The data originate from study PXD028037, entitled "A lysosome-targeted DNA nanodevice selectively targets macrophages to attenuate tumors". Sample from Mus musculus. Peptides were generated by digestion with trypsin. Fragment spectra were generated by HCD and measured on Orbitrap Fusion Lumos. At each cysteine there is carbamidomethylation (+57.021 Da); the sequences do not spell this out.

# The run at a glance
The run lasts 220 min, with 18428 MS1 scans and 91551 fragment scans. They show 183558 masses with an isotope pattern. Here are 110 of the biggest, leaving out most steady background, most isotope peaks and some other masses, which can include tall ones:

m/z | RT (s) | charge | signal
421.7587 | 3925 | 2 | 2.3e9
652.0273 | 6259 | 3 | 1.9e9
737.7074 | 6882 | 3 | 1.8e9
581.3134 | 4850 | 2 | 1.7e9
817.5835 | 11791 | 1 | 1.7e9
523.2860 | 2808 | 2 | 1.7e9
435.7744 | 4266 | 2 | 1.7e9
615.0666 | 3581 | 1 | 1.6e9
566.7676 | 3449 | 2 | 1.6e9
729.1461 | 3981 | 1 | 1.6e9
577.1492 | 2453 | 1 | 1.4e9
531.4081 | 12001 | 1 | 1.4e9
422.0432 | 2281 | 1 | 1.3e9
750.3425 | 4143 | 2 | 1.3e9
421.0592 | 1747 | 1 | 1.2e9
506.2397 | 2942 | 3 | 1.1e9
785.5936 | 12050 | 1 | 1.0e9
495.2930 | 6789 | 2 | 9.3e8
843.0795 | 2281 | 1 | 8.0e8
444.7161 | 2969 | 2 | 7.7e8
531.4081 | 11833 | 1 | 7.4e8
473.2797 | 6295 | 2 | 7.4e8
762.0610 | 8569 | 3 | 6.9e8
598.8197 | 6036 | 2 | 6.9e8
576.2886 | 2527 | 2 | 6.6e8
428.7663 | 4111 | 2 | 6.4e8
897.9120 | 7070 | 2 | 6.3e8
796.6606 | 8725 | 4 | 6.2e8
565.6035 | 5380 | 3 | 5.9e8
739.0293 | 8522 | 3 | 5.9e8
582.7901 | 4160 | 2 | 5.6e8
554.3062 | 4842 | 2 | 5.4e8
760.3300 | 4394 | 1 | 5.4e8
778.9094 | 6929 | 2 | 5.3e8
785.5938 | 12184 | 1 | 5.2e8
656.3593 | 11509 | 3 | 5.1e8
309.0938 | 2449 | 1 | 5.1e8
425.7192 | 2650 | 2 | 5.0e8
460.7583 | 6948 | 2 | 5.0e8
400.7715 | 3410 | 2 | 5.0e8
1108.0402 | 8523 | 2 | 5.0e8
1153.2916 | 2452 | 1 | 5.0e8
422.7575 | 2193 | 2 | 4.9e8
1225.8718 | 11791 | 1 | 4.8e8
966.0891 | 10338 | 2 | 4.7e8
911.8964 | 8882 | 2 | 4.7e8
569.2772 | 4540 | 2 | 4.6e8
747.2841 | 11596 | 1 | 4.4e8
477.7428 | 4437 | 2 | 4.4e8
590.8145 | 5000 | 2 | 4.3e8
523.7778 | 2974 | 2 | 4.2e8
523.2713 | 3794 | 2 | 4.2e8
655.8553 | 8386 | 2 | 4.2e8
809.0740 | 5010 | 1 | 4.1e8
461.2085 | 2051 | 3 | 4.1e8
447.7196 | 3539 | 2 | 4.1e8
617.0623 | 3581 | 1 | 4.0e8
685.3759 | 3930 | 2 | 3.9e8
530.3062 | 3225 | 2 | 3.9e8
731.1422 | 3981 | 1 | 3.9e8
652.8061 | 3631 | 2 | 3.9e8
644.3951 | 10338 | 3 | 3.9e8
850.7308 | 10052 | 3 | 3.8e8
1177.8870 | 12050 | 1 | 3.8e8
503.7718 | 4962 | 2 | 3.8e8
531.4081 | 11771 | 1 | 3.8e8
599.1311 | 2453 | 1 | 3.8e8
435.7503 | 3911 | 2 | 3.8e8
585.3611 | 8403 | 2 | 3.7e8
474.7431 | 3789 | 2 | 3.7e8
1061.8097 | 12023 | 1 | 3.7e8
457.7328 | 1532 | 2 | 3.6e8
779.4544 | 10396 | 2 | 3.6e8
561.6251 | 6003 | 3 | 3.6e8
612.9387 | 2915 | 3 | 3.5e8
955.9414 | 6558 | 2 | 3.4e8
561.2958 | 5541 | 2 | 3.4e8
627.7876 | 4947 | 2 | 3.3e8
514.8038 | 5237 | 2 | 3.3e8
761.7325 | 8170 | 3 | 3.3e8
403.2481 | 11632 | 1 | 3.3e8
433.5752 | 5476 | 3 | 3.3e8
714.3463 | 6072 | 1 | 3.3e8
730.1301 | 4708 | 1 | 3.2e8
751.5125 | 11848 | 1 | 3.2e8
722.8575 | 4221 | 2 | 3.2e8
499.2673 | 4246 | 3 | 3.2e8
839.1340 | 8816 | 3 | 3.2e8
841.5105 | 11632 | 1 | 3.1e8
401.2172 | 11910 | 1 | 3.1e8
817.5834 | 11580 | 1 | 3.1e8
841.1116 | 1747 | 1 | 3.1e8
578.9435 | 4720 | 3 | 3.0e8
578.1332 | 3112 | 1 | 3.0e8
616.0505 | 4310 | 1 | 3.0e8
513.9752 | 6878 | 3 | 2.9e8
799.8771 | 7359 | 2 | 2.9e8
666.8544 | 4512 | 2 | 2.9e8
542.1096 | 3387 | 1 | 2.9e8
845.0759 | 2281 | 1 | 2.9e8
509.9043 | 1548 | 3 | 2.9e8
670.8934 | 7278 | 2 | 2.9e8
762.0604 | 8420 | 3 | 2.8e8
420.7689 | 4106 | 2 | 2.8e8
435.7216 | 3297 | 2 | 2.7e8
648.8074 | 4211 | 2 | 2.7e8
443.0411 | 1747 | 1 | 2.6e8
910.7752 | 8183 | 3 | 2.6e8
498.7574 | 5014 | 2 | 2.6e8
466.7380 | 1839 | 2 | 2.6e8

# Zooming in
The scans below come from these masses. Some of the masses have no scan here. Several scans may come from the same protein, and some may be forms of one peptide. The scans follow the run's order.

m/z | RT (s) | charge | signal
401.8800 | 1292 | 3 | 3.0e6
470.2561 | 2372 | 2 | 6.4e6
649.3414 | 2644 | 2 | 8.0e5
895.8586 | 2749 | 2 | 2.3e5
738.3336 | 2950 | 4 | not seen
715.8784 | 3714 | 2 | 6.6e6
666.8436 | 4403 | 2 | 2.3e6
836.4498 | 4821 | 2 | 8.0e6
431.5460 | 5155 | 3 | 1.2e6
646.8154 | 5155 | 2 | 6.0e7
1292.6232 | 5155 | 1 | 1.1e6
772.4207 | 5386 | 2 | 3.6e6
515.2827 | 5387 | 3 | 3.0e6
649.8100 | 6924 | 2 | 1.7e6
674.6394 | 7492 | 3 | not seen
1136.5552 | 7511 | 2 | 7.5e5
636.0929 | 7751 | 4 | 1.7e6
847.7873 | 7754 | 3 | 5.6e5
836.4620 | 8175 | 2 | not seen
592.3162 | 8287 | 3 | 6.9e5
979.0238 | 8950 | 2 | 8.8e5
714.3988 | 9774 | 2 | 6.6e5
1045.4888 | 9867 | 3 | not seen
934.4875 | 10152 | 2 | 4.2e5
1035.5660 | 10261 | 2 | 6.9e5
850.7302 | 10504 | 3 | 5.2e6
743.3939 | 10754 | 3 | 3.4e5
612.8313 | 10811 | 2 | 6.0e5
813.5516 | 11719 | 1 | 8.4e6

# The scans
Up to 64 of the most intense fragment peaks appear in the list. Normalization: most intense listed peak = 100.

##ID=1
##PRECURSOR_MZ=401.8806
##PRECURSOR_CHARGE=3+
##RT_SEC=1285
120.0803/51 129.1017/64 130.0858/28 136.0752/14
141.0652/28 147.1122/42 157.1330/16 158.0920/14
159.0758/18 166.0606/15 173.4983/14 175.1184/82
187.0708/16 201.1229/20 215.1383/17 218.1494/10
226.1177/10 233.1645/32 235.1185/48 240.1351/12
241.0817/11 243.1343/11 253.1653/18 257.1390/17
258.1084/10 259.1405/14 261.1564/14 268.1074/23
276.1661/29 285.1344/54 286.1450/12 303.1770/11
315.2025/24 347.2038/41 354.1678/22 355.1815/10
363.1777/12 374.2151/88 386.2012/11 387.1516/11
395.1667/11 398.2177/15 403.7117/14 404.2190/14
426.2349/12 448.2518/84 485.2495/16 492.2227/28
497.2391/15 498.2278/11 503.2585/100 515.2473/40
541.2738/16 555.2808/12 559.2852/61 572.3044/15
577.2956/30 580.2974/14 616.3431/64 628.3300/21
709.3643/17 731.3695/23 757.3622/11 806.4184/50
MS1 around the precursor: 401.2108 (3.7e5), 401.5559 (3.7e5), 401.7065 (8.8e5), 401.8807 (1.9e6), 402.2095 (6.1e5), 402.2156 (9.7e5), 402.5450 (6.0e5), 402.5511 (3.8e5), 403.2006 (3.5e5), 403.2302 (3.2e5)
Matched peaks:
147.11  y1 +K
218.15  y2 +A
315.20  y3 +P
572.30  y5 +QE
709.36  y6 +H
355.18  y6²⁺
806.42  y7 +P
403.71  y7²⁺
261.16  b2 +LF
398.22  b3 +H
129.10  y1-H2O
130.09  y1-NH3
201.12  y2-NH3
426.23  y4-H2O
555.28  y5-NH3
233.16  a2
363.18  int(PHQ)
395.17  int(HQE)
492.22  int(PHQE)
120.08  immonium F
Candidate peptides:
- LFHPHQEPAK 99%

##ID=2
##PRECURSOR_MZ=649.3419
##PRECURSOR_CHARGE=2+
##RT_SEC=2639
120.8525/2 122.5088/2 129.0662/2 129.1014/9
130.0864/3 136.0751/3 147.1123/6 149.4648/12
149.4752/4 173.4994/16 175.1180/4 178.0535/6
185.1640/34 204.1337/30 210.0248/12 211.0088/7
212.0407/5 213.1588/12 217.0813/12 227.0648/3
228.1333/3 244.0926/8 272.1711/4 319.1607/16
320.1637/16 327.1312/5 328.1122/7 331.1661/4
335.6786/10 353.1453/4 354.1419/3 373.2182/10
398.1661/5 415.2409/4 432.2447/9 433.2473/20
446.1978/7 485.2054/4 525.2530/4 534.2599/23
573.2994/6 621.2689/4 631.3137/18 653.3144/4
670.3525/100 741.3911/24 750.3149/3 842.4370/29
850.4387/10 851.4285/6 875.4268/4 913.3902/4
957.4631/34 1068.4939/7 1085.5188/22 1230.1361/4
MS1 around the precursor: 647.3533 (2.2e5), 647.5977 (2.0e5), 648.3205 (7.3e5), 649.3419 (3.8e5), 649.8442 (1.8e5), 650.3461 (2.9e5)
Matched peaks:
175.12  y1 +R
272.17  y2 +P
373.22  y3 +T
573.30  y5 +AE
670.35  y6 +P
335.68  y6²⁺
741.39  y7 +A
842.44  y8 +T
957.46  y9 +D
1085.52  y10 +Q
213.16  b2 +LV
653.31  y6-NH3
1068.49  y10-NH3
534.26  y10-H2O²⁺
185.16  a2
217.08  int(DT)
228.13  int(VQ)
244.09  int(QD)
Candidate peptides:
- LVQDTAPAETPR 99%

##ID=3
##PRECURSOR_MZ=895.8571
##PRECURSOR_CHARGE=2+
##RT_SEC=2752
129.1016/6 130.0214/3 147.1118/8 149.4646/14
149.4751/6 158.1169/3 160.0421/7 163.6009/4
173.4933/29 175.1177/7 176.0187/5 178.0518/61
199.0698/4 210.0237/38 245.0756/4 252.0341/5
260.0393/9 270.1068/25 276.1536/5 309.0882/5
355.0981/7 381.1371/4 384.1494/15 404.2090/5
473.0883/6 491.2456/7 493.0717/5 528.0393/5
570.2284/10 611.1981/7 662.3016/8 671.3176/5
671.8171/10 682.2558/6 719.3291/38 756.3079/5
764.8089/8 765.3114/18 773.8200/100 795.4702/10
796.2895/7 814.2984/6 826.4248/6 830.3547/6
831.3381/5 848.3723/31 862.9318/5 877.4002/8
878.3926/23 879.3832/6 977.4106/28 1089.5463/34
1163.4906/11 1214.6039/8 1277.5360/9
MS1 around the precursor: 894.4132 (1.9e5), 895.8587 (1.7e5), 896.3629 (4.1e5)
Matched peaks:
147.11  y1 +K
276.15  y2 +E
404.21  y4 +GA
491.25  y5 +S
662.30  y8 +GGG
719.33  y9 +G
848.37  y10 +E
977.41  y11 +E
1163.49  y12 +W
1277.54  y13 +N
773.82  y16²⁺ +PGD
831.34  y17²⁺ +D
245.08  b2 +ED
814.30  b7
129.10  y1-H2O
830.35  y10-H2O
764.81  y16-H2O²⁺
765.31  y16-NH3²⁺
381.14  b4-H2O
611.20  b6-NH3
796.29  b7-H2O
270.11  int(DPG)
384.15  int(PGDN)
570.23  int(PGDNW)
Candidate peptides:
- EDPGDNWEEGGGGSGAEK 99%

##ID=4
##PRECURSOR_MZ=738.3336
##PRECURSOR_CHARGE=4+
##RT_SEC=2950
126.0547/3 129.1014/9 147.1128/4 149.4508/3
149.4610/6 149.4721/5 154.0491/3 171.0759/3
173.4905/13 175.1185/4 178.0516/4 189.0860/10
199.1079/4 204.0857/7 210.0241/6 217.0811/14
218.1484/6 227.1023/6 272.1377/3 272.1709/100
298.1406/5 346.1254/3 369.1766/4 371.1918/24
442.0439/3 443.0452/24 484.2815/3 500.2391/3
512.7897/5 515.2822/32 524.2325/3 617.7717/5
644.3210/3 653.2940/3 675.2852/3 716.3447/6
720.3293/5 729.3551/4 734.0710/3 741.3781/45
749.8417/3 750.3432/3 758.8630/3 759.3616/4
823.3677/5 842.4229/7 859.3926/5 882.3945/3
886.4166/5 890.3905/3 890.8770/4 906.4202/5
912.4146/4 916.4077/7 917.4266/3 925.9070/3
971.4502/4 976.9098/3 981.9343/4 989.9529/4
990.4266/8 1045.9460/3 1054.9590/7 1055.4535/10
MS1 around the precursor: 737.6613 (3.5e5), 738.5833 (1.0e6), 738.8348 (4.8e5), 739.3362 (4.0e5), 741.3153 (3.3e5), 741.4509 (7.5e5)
Matched peaks:
147.11  y1 +K
218.15  y2 +A
515.28  y5 +PAE
644.32  y6 +E
741.38  y7 +P
371.19  y7²⁺
842.42  y8 +T
823.37  y15²⁺
916.41  y17²⁺ +DA
217.08  b2 +SE
346.13  b3 +E
716.34  b6 +EKL
617.77  b11²⁺
653.29  b12²⁺ +A
890.39  b16²⁺
925.91  b17²⁺ +A
990.43  b18²⁺ +E
1054.96  b19²⁺ +E
129.10  y1-H2O
886.42  b8-H2O
1045.95  b19-H2O²⁺
189.09  a2
734.07  precursor-NH3⁴⁺
199.11  int(TP)
227.10  int(PE)
298.14  int(EPA)
369.18  int(PAEA)
524.23  int(PEPAE)
1055.45  b19²⁺ iso1
Candidate peptides:
- SEEEKLSTSQDAACKDAEETPEPAEAK 99%

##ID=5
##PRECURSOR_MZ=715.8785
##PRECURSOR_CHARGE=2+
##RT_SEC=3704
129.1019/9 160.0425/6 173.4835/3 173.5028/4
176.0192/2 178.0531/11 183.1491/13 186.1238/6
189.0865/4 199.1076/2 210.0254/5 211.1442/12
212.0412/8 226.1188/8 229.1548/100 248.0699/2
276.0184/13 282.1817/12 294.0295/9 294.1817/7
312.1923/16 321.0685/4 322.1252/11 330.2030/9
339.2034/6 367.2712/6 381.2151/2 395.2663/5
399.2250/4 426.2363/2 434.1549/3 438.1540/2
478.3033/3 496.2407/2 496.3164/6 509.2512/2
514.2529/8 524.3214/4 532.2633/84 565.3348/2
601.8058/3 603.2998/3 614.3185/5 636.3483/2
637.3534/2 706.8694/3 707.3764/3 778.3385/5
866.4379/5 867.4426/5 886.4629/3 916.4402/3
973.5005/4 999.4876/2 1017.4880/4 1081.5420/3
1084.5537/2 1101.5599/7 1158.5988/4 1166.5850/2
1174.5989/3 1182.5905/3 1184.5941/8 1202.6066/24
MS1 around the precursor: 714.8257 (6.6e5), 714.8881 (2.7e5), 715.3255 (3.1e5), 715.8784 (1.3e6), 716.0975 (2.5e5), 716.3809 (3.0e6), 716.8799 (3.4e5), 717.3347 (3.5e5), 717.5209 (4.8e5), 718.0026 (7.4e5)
Matched peaks:
229.15  y2 +PL
330.20  y3 +T
186.12  b2 +GK
524.32  b5 +PQI
886.46  b9
973.50  b10 +S
1101.56  b11 +Q
1202.61  b12 +T
601.81  b12²⁺
211.14  y2-H2O
312.19  y3-H2O
614.32  y6-H2O
1184.59  b12-H2O
706.87  precursor-H2O²⁺
707.38  precursor-NH3²⁺
339.20  int(PQI)
426.24  int(PQIS)
Candidate peptides:
- GKPQISTSSSQTPL 90%

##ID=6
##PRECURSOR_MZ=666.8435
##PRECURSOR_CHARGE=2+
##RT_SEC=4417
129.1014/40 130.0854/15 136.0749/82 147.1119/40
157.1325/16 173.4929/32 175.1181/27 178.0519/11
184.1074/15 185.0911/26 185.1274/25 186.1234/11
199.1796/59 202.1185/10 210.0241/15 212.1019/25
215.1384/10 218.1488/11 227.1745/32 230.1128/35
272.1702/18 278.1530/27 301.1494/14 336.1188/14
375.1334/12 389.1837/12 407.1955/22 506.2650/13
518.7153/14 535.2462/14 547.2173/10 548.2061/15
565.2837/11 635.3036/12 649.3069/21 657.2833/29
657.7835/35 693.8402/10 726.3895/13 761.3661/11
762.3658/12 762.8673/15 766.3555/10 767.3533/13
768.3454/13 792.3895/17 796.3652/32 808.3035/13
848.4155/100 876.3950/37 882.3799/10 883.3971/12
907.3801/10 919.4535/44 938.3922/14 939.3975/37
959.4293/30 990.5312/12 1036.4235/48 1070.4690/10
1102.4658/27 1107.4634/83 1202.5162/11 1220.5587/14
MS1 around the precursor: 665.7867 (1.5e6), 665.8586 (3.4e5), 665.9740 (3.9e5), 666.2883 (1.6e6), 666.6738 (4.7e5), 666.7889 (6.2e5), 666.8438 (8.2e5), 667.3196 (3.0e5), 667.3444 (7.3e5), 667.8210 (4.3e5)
Matched peaks:
147.11  y1 +K
565.28  y5
848.42  y7 +PW
919.45  y8 +A
185.13  b2 +LA
129.10  y1-H2O
130.09  y1-NH3
157.13  a2
Candidate peptides:
- LATQAPWSTTEK 90%
Looks chimeric with: QTYGDMEVEMK (2+, m/z 665.79): b2 230.11, y2 278.15, y3 407.20, y4 506.27, y5 635.30, y8 938.39

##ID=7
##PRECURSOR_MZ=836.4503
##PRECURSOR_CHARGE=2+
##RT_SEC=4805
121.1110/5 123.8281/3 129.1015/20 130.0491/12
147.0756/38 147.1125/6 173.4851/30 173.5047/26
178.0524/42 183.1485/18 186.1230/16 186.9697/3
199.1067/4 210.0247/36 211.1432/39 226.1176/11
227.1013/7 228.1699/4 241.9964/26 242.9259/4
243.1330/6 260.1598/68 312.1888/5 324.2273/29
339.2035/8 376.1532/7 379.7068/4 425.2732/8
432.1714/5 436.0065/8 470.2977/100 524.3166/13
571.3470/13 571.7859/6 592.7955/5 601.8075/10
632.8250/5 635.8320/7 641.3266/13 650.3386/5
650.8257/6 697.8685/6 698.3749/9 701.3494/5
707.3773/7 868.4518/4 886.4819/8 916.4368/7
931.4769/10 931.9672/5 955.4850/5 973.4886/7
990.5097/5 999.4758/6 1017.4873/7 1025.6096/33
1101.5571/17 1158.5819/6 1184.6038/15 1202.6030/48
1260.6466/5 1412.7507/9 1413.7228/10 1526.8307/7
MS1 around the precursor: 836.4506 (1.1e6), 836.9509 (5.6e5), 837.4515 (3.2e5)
Compared with scan 5, the neutral mass is about 241.14 Da heavier. Shared peaks include that scan's b2, b5, b10, b11, b12 and b12²⁺. Moved by the same mass: that scan's y2 to 470.30 (y4 here), y3 to 571.35 (y5 here).
Matched peaks:
147.08  y1 +Q
260.16  y2 +L
470.30  y4 +PL
571.35  y5 +T
186.12  b2 +GK
524.32  b5 +PQI
973.49  b10
1101.56  b11 +Q
1202.60  b12 +T
601.81  b12²⁺
650.34  b13²⁺ +P
1412.75  b14 +L
130.05  y1-NH3
243.13  y2-NH3
868.45  b9-H2O
955.49  b10-H2O
1184.60  b12-H2O
592.80  b12-H2O²⁺
641.33  b13-H2O²⁺
697.87  b14-H2O²⁺
183.15  int(PL-CO)
199.11  int(TP)
211.14  int(PL)
226.12  int(PQ)
324.23  int(PLL)
339.20  int(PQI)
425.27  int(TPLL)
698.37  b14-H2O²⁺ iso1
Candidate peptides:
- GKPQISTSSSQTPLLQ 99%

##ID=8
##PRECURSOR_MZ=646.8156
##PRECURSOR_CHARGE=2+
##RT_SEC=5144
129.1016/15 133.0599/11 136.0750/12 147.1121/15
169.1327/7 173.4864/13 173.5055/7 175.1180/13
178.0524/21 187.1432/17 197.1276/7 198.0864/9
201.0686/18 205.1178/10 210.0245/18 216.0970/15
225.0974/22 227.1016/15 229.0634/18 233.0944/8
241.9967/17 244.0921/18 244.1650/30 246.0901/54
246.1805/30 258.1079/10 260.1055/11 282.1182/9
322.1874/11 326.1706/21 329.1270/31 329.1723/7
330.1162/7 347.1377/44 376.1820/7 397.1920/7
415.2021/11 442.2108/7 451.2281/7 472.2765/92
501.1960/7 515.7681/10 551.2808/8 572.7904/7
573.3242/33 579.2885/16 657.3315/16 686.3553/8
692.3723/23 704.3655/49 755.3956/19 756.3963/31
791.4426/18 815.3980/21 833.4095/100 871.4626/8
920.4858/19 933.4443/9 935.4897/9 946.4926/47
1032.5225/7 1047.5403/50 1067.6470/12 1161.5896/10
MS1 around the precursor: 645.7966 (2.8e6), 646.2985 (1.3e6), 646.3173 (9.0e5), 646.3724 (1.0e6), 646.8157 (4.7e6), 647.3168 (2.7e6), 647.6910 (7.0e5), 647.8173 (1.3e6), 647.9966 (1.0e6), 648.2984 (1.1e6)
Matched peaks:
147.11  y1 +K
246.18  y2 +V
472.28  y4 +PE
573.32  y5 +T
704.37  y6 +M
833.41  y7 +E
946.49  y8 +L
1047.54  y9 +T
1161.59  y10 +N
246.09  b2 +MN
347.14  b3 +T
129.10  y1-H2O
686.36  y6-H2O
815.40  y7-H2O
229.06  b2-NH3
329.13  b3-H2O
330.12  b3-NH3
442.21  b4-H2O
198.09  int(NT-H2O)
216.10  int(NT)
227.10  int(PE)
233.09  int(MT)
326.17  int(PEV)
Candidate peptides:
- MNTLEMTPEVK 99%

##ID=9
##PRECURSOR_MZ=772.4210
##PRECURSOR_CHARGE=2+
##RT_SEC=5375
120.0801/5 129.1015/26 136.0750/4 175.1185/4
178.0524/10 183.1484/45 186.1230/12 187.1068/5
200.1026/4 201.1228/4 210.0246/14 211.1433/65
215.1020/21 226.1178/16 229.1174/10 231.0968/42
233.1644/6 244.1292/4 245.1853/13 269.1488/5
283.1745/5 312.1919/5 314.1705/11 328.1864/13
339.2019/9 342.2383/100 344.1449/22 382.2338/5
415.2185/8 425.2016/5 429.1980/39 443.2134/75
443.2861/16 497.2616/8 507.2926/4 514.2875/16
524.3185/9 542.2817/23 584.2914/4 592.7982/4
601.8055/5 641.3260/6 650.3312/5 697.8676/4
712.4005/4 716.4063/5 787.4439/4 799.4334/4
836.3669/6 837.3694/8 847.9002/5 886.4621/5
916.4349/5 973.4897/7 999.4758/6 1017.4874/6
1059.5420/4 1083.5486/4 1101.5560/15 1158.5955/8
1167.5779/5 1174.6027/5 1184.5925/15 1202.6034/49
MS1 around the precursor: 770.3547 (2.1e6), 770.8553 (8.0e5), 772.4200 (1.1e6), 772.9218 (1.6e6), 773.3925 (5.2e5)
Relative to scan 5, the neutral mass is about 113.09 Da heavier. The peaks in common include that scan's b2, b5, b9, b10, b11, b12 and b12²⁺. Shifted by that mass: that scan's y2 to 342.24 (y3 here), y3 to 443.29 (y4 here).
Matched peaks:
245.19  y2 +LL
342.24  y3 +P
443.29  y4 +T
186.12  b2 +GK
283.17  b3 +P
524.32  b5 +QI
712.40  b7 +ST
799.43  b8 +S
886.46  b9 +S
973.49  b10 +S
1101.56  b11 +Q
1202.60  b12 +T
601.81  b12²⁺
650.33  b13²⁺ +P
507.29  b5-NH3
1083.55  b11-H2O
542.28  b11-H2O²⁺
1184.59  b12-H2O
592.80  b12-H2O²⁺
641.33  b13-H2O²⁺
697.87  b14-H2O²⁺
1174.60  a12
312.19  int(TPL)
339.20  int(PQI)
Candidate peptides:
- GKPQISTSSSQTPLL 99%

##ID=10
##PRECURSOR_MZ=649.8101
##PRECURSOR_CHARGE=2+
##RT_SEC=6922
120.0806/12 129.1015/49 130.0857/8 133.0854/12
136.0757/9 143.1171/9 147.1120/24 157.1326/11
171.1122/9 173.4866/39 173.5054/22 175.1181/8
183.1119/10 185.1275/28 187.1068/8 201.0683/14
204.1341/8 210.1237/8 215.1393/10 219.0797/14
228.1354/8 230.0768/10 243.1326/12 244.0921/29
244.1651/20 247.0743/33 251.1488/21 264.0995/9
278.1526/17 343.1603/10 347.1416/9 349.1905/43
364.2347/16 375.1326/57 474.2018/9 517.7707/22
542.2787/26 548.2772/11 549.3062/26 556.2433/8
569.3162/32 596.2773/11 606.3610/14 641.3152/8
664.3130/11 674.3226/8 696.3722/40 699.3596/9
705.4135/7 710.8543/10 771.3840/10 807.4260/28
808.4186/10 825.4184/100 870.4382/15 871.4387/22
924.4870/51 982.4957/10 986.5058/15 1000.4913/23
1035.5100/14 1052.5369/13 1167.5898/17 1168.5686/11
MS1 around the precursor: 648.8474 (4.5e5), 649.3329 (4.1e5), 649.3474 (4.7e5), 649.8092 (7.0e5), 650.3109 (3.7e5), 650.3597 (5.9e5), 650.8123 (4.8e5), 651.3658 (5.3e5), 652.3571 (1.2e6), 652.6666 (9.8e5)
Matched peaks:
147.11  y1 +K
278.15  y2 +M
349.19  y3 +A
549.31  y5 +SI
696.37  y6 +F
825.42  y7 +E
924.49  y8 +V
1052.54  y9 +Q
247.07  b2 +MD
375.13  b3 +Q
474.20  b4 +V
129.10  y1-H2O
130.09  y1-NH3
1035.51  y9-NH3
517.77  y9-H2O²⁺
219.08  a2
347.14  a3
157.13  int(IA-CO)
185.13  int(IA)
228.14  int(QV)
244.09  int(DQ)
343.16  int(DQV)
120.08  immonium F
Candidate peptides:
- MDQVEFSIAMK 99%

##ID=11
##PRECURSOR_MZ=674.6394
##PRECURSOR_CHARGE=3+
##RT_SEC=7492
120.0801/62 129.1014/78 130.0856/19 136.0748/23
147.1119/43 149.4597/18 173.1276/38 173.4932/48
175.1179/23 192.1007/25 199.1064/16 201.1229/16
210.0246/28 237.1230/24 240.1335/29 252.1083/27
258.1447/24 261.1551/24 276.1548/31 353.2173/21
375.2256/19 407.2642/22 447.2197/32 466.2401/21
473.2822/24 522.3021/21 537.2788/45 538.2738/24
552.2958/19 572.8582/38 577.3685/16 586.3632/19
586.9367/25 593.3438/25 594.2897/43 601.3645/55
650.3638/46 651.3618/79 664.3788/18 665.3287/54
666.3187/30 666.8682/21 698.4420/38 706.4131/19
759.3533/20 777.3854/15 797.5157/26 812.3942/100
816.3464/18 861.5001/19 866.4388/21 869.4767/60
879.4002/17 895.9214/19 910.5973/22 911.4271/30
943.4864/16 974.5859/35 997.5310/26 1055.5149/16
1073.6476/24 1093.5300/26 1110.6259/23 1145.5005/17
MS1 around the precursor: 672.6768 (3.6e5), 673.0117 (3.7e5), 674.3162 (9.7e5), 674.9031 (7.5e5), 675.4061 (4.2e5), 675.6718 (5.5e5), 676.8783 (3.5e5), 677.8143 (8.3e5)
Matched peaks:
175.12  y1 +R
816.35  y6
1145.50  y9 +SEL
879.40  y14²⁺
911.43  y7-H2O
237.12  a2
136.07  immonium Y
Candidate peptides:
- YTPESLWSELCSQHER 90%
Looks chimeric with: NHTLALTDTGSVFAFGENK (3+, m/z 674.67): y1 147.11, b2 252.11, y2 261.16, y4 447.22, b4 466.24, b5 537.28, y5 594.29, b6 650.36, y6 665.33, y7 812.39, b8 866.44, y10 1055.51

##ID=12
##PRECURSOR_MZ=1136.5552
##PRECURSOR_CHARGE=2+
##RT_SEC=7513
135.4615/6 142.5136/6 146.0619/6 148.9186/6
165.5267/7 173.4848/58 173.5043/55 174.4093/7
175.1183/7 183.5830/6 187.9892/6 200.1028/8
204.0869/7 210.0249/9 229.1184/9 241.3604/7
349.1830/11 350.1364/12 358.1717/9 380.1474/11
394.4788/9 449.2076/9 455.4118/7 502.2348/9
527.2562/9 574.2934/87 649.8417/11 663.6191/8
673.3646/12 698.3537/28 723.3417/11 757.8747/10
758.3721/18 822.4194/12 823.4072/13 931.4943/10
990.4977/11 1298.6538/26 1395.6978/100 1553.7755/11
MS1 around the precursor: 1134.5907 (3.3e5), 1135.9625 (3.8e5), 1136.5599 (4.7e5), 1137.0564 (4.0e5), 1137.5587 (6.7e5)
Matched peaks:
175.12  y1 +R
349.18  y3 +SS
574.29  y5 +PQ
673.36  y6 +V
1298.65  y12
1395.70  y13 +P
698.35  y13²⁺
1553.78  y15 +SA
200.10  b2 +AQ
350.14  int(SFD)
Candidate peptides:
- AQSFDVASAPPAAEWAVPQSSR 90%

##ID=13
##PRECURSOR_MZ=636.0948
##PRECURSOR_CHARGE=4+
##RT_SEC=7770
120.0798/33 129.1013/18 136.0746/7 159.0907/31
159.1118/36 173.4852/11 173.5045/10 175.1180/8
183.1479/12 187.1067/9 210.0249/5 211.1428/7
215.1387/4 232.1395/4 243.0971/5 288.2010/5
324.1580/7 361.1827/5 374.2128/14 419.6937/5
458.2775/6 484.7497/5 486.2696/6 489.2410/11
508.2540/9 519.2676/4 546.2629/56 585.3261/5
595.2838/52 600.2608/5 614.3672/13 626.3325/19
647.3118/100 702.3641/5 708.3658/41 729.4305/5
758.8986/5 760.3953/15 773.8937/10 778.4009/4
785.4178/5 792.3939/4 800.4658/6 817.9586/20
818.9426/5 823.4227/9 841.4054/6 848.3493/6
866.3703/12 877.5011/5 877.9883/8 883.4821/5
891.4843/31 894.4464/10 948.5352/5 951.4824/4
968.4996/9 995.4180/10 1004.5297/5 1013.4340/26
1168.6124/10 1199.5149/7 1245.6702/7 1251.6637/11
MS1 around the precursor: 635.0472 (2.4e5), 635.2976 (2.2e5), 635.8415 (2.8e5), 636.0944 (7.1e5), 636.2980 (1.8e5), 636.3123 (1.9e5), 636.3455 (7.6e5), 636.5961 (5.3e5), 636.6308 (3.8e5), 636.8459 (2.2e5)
Matched peaks:
175.12  y1 +R
374.21  y3 +QA
489.24  y4 +D
546.26  y5 +G
647.31  y6 +T
324.16  y6²⁺
760.40  y7 +I
1245.67  y12
968.50  b8
484.75  b8²⁺
1168.61  b10 +SL
817.96  b15²⁺
891.48  b16²⁺ +F
419.69  b7-NH3²⁺
951.48  b8-NH3
519.27  b9-H2O²⁺
183.15  int(PI-CO)
211.14  int(PI)
215.14  int(IT)
486.27  int(PIAGF)
120.08  immonium F
Candidate peptides:
- AKHDQQFLSLKPIAGFITGDQAR 90%

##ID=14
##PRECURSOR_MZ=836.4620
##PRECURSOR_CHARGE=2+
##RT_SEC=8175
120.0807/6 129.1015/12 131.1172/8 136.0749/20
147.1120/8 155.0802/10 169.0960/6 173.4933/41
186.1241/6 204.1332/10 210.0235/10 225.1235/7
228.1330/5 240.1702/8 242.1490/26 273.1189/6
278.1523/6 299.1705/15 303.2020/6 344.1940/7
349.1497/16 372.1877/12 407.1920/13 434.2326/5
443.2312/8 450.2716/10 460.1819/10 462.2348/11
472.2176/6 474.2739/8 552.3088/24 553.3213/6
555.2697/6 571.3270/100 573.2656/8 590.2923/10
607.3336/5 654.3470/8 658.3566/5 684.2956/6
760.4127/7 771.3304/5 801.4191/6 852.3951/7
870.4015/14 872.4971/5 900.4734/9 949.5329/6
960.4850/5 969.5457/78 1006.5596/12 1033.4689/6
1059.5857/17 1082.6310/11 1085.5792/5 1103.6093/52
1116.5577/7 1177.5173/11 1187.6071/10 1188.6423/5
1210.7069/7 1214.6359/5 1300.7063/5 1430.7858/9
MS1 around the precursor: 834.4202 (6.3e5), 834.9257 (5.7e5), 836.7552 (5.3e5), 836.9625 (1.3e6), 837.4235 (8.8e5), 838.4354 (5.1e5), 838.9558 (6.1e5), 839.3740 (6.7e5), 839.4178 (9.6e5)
Matched peaks:
147.11  y1 +K
278.15  y2 +M
474.27  y4 +PV
571.33  y5 +P
872.50  y8 +STL
969.55  y9 +P
1082.63  y10 +L
1210.71  y11 +Q
1430.79  y13 +GY
242.15  b2 +LQ
299.17  b3 +G
462.23  b4 +Y
590.29  b5 +Q
129.10  y1-H2O
225.12  b2-NH3
573.27  b5-NH3
349.15  int(QGY)
136.07  immonium Y
Candidate peptides:
- LQGYQLPSTLPPVMK 99%
Looks chimeric with: YGGPPPDSVYSGVQPGIGTEVFVGK (3+, m/z 836.42): y2 204.13, y3 303.20, y4 450.27, b5 472.22, b7 684.30, b8 771.33, b9 870.40, y9 949.53, y10 1006.56, b10 1033.47, y11 1103.61, b12 1177.52

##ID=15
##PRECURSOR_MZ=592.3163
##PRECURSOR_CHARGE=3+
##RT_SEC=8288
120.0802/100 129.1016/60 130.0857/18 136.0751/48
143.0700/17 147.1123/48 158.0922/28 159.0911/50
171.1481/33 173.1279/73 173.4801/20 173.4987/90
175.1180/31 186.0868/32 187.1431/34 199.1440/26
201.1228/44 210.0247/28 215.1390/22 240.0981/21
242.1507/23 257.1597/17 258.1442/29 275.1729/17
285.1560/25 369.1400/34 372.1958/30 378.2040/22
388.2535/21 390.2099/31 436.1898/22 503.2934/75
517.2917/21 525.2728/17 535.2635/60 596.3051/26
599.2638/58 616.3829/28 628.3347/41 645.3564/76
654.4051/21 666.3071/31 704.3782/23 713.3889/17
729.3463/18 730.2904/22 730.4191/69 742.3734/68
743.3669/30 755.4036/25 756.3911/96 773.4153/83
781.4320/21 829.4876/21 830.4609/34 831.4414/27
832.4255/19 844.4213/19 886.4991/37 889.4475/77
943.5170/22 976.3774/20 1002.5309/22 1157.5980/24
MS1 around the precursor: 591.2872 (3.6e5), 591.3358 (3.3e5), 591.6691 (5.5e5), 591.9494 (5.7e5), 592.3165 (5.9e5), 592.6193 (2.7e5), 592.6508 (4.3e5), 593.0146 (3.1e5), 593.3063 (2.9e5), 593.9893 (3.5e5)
Matched peaks:
147.11  y1 +K
275.17  y2 +Q
388.25  y3 +L
517.29  y4 +E
645.36  y5 +Q
773.42  y6 +Q
886.50  y7 +L
186.09  b2 +NA
742.37  b7
889.45  b8 +F
1002.53  b9 +L
129.10  y1-H2O
130.09  y1-NH3
257.16  y2-H2O
258.14  y2-NH3
628.33  y5-NH3
755.40  y6-H2O
756.39  y6-NH3
378.20  y6-H2O²⁺
525.27  b5-NH3
596.31  b6-NH3
158.09  a2
120.08  immonium F
Candidate peptides:
- NADKIAEFLQQELQK 99%
Looks chimeric with: TKGVDEVTIVNILTNR (3+, m/z 591.34): y1 175.12, y3 390.21, y4 503.29, y6 730.42, y7 829.49

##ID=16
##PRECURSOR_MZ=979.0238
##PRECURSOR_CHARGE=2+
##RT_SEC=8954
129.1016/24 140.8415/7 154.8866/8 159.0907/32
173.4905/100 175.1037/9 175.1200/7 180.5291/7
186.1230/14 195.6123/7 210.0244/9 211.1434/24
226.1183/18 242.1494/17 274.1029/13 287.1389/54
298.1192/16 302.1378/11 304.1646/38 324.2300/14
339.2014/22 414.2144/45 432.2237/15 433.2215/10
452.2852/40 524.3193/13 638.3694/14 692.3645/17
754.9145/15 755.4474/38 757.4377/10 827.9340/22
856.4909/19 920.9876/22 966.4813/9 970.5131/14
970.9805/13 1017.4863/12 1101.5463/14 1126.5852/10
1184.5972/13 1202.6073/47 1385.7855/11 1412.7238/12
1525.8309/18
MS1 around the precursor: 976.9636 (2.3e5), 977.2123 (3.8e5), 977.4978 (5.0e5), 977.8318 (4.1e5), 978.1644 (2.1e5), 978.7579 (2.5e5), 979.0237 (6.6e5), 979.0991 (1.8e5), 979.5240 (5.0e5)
Relative to scan 7, the neutral mass is about 285.15 Da heavier. Recurring here: scan 7's b2, b5, b11, b12 and b14. Shifted by that mass: that scan's y1 to 432.22 (y3 here), y4 to 755.45 (y6 here), y5 to 856.49 (y7 here).
Matched peaks:
304.16  y2 +WV
432.22  y3 +Q
755.45  y6 +PLL
856.49  y7 +T
186.12  b2 +GK
524.32  b5 +PQI
1101.55  b11
1202.61  b12 +T
1412.72  b14 +PL
1525.83  b15 +L
414.21  y3-H2O
1184.60  b12-H2O
754.91  b15-NH3²⁺
970.51  precursor-NH3²⁺
324.23  int(PLL)
339.20  int(PQI)
452.29  int(PLLQ)
638.37  int(PLLQW)
159.09  immonium W
Candidate peptides:
- GKPQISTSSSQTPLLQWV 90%

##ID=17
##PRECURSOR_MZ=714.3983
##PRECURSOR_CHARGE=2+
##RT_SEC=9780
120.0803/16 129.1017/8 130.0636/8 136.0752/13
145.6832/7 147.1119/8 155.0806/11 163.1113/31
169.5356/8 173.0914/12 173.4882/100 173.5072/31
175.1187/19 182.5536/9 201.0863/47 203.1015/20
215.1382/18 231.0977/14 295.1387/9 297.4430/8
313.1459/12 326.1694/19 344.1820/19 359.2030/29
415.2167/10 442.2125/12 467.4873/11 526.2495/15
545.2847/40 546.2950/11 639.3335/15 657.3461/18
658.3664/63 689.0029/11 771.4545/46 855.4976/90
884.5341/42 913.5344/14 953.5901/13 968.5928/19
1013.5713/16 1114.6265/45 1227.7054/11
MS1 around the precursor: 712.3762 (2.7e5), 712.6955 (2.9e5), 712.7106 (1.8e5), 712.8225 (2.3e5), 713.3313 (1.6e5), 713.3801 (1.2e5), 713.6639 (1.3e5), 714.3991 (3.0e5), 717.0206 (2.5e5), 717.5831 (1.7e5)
Matched peaks:
203.10  y2 +PS
359.20  y3 +R
545.28  y4 +W
658.37  y5 +L
771.45  y6 +I
884.53  y7 +L
1013.57  y8 +E
1114.63  y9 +T
1227.71  y10 +I
201.09  b2 +AE
415.22  b4 +IT
657.35  b6 +EL
526.25  b5-H2O
639.33  b6-H2O
173.09  a2
215.14  int(IT)
231.10  int(TE)
326.17  int(EIT-H2O)
344.18  int(EIT)
Candidate peptides:
- AEITELILWRPS 99%

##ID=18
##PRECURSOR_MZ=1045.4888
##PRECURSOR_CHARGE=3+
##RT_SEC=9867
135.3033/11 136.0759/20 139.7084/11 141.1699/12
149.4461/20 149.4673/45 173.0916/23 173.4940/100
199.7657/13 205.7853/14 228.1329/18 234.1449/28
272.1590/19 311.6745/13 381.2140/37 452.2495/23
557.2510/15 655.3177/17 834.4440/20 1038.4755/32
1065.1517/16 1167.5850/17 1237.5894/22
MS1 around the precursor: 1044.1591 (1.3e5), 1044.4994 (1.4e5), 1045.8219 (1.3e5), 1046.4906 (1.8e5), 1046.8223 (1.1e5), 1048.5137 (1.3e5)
Matched peaks:
234.14  y2 +SK
381.21  y3 +F
452.25  y4 +A
1038.48  y9
1237.59  y11 +AQ
173.09  b2 +TA
272.16  b3 +V
136.08  immonium Y
Candidate peptides:
- TAVQPAVCQVIGMYDYTAQNDDELAFSK 90%

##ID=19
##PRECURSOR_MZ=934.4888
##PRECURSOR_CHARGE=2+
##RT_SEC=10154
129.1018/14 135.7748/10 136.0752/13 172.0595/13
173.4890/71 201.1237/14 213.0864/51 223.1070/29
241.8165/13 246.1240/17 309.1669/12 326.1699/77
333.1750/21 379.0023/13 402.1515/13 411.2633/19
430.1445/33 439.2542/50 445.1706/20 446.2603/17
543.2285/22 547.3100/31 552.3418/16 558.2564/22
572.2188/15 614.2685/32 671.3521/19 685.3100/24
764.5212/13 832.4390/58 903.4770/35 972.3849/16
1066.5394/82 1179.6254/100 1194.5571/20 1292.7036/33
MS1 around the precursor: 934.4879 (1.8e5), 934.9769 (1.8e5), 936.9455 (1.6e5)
Matched peaks:
333.18  y3 +GEK
446.26  y4 +L
547.31  y5 +T
832.44  y8 +GEV
903.48  y9 +A
1066.54  y10 +Y
1179.63  y11 +I
1292.70  y12 +I
129.10  y1-H2O
445.17  b4-H2O
558.26  b5-H2O
223.11  a2
201.12  int(VT)
213.09  int(PD)
326.17  int(PDL)
439.25  int(PDLI)
552.34  int(PDLII)
136.08  immonium Y
Candidate peptides:
- SYPDLIIYAGEVTLGEK 99%

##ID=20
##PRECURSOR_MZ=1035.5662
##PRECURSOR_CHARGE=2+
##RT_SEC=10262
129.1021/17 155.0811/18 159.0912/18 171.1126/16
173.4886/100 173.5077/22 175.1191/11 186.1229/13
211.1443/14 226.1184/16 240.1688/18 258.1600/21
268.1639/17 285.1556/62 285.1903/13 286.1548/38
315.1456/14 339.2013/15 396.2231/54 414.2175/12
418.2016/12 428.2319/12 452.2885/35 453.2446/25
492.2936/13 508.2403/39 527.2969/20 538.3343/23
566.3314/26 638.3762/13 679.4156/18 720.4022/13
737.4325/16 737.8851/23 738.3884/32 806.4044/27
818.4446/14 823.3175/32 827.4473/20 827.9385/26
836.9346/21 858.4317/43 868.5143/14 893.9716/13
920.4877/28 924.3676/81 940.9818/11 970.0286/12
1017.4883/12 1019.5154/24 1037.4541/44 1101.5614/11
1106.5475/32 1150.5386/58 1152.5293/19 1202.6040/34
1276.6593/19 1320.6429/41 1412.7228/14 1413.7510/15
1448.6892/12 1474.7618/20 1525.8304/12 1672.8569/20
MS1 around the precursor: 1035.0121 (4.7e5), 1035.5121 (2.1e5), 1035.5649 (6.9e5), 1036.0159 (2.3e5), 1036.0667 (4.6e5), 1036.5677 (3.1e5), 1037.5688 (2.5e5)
Against scan 16, the neutral mass is about 113.08 Da heavier. The peaks in common include scan 16's b2, b11, b12, b14 and b15.
Matched peaks:
186.12  b2 +GK
1101.56  b11
1202.60  b12 +T
1412.72  b14 +PL
1525.83  b15 +L
827.45  b16²⁺ +Q
920.49  b17²⁺ +W
970.03  b18²⁺ +V
527.30  y4-H2O
818.44  b16-H2O²⁺
159.09  immonium W
Candidate peptides:
- GKPQISTSSSQTPLLQWVL 80%

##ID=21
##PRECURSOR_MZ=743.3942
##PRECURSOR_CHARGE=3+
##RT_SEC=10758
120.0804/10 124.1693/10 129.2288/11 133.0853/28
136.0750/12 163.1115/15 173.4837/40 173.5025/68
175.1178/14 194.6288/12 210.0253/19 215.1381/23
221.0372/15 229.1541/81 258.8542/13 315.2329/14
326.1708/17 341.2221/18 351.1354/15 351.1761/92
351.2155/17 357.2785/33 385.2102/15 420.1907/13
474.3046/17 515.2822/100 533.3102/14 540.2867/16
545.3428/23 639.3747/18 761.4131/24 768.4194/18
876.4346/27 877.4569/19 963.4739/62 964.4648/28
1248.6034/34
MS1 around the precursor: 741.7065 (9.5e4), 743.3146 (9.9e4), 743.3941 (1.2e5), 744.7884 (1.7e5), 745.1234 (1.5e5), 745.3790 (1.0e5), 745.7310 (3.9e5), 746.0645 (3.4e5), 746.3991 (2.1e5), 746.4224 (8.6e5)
Matched peaks:
175.12  y1 +R
474.30  y4 +SVL
545.34  y5 +A
761.41  y7 +SE
876.43  y8 +D
963.47  y9 +S
1248.60  y12 +GDL
768.42  b7
215.14  a2
326.17  int(PDI)
385.21  int(IVGD)
639.37  int(PDITVI)
Candidate peptides:
- LEPDITVIVGDLSDSEASVLR 90%

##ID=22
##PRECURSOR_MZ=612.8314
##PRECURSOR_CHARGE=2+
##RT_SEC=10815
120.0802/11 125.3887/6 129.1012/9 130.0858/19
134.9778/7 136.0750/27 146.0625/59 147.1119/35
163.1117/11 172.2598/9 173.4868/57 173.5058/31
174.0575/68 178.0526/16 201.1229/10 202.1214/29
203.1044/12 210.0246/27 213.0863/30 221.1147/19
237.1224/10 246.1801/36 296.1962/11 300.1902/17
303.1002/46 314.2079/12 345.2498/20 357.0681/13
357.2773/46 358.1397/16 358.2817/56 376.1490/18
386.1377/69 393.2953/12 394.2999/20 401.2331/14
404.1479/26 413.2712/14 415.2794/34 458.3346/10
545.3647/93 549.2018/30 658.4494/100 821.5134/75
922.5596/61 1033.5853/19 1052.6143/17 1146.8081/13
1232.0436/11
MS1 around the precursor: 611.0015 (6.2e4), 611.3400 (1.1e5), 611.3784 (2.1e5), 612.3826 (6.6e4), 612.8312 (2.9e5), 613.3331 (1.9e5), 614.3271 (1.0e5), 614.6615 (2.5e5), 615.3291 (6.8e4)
Matched peaks:
147.11  y1 +K
246.18  y2 +V
345.25  y3 +V
458.33  y4 +L
545.36  y5 +S
658.45  y6 +L
821.51  y7 +Y
922.56  y8 +T
174.06  b1 +(ac)-M
303.10  b2 +E
404.15  b3 +T
129.10  y1-H2O
130.09  y1-NH3
1033.59  y9-H2O
386.14  b3-H2O
549.20  b4-H2O
146.06  a1
376.15  a3
201.12  int(LS)
296.20  int(LSL-H2O)
300.19  int(SLV)
314.21  int(LSL)
136.08  immonium Y
Candidate peptides:
- (ac)-METYLSLVVK 99%

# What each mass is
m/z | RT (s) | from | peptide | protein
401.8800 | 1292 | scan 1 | LFHPHQEPAK | Itsn1
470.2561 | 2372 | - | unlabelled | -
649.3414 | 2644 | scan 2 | LVQDTAPAETPR | Hmox1
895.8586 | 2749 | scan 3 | EDPGDNWEEGGGGSGAEK | Cdv3
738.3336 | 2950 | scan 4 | SEEEKLSTSQDAACKDAEETPEPAEAK | Ppp6r3
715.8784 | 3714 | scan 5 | GKPQISTSSSQTPL | Hmox1
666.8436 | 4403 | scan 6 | LATQAPWSTTEK | Itsn1
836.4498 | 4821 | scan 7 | GKPQISTSSSQTPLLQ | Hmox1
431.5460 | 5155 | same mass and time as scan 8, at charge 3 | MNTLEMTPEVK | Hmox1
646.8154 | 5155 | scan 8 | MNTLEMTPEVK | Hmox1
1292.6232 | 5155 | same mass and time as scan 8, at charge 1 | MNTLEMTPEVK | Hmox1
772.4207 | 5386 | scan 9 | GKPQISTSSSQTPLL | Hmox1
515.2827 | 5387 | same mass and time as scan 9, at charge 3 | GKPQISTSSSQTPLL | Hmox1
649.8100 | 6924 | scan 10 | MDQVEFSIAMK | Itsn1
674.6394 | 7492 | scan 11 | YTPESLWSELCSQHER | Slfn9
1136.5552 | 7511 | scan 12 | AQSFDVASAPPAAEWAVPQSSR | Itsn1
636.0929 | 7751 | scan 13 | AKHDQQFLSLKPIAGFITGDQAR | Itsn1
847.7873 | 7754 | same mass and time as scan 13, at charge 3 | AKHDQQFLSLKPIAGFITGDQAR | Itsn1
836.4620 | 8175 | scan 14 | LQGYQLPSTLPPVMK | Itsn1
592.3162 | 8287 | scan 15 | NADKIAEFLQQELQK | Slfn9
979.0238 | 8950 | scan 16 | GKPQISTSSSQTPLLQWV | Hmox1
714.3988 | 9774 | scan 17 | AEITELILWRPS | Tmppe
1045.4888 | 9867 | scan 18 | TAVQPAVCQVIGMYDYTAQNDDELAFSK | Itsn1
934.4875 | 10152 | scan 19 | SYPDLIIYAGEVTLGEK | Slfn9
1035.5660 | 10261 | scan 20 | GKPQISTSSSQTPLLQWVL (uncertain) | Hmox1, if the peptide is right
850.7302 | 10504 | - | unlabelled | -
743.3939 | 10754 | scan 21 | LEPDITVIVGDLSDSEASVLR | Tmppe
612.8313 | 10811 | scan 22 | (ac)-METYLSLVVK | Slfn9
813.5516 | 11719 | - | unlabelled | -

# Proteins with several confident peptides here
- Scans 1, 6, 10, 12, 13, 14 and 18: 7 peptides of Intersectin-1 (Itsn1, Q9Z0R4). These scans cover residues 23-45, 73-83, 89-103, 201-222, 706-727 and 1144-1171 of its 1714 residues.
- Scans 2, 5, 7, 8, 9 and 16: 6 peptides of Heme oxygenase 1 (Hmox1, P14901). These scans cover residues 186-196 and 243-272 of its 289 residues. Scan 20 may belong here too.
- Scans 11, 15, 19 and 22: 4 peptides of Schlafen family member 9 (Slfn9, B1ARD6). These scans cover residues 1-10, 12-28, 407-422 and 735-749 of its 910 residues.
- Scans 17 and 21: 2 peptides of Transmembrane protein with metallophosphoesterase domain (Tmppe, D3Z286). These scans cover residues 236-256 and 436-447 of its 447 residues.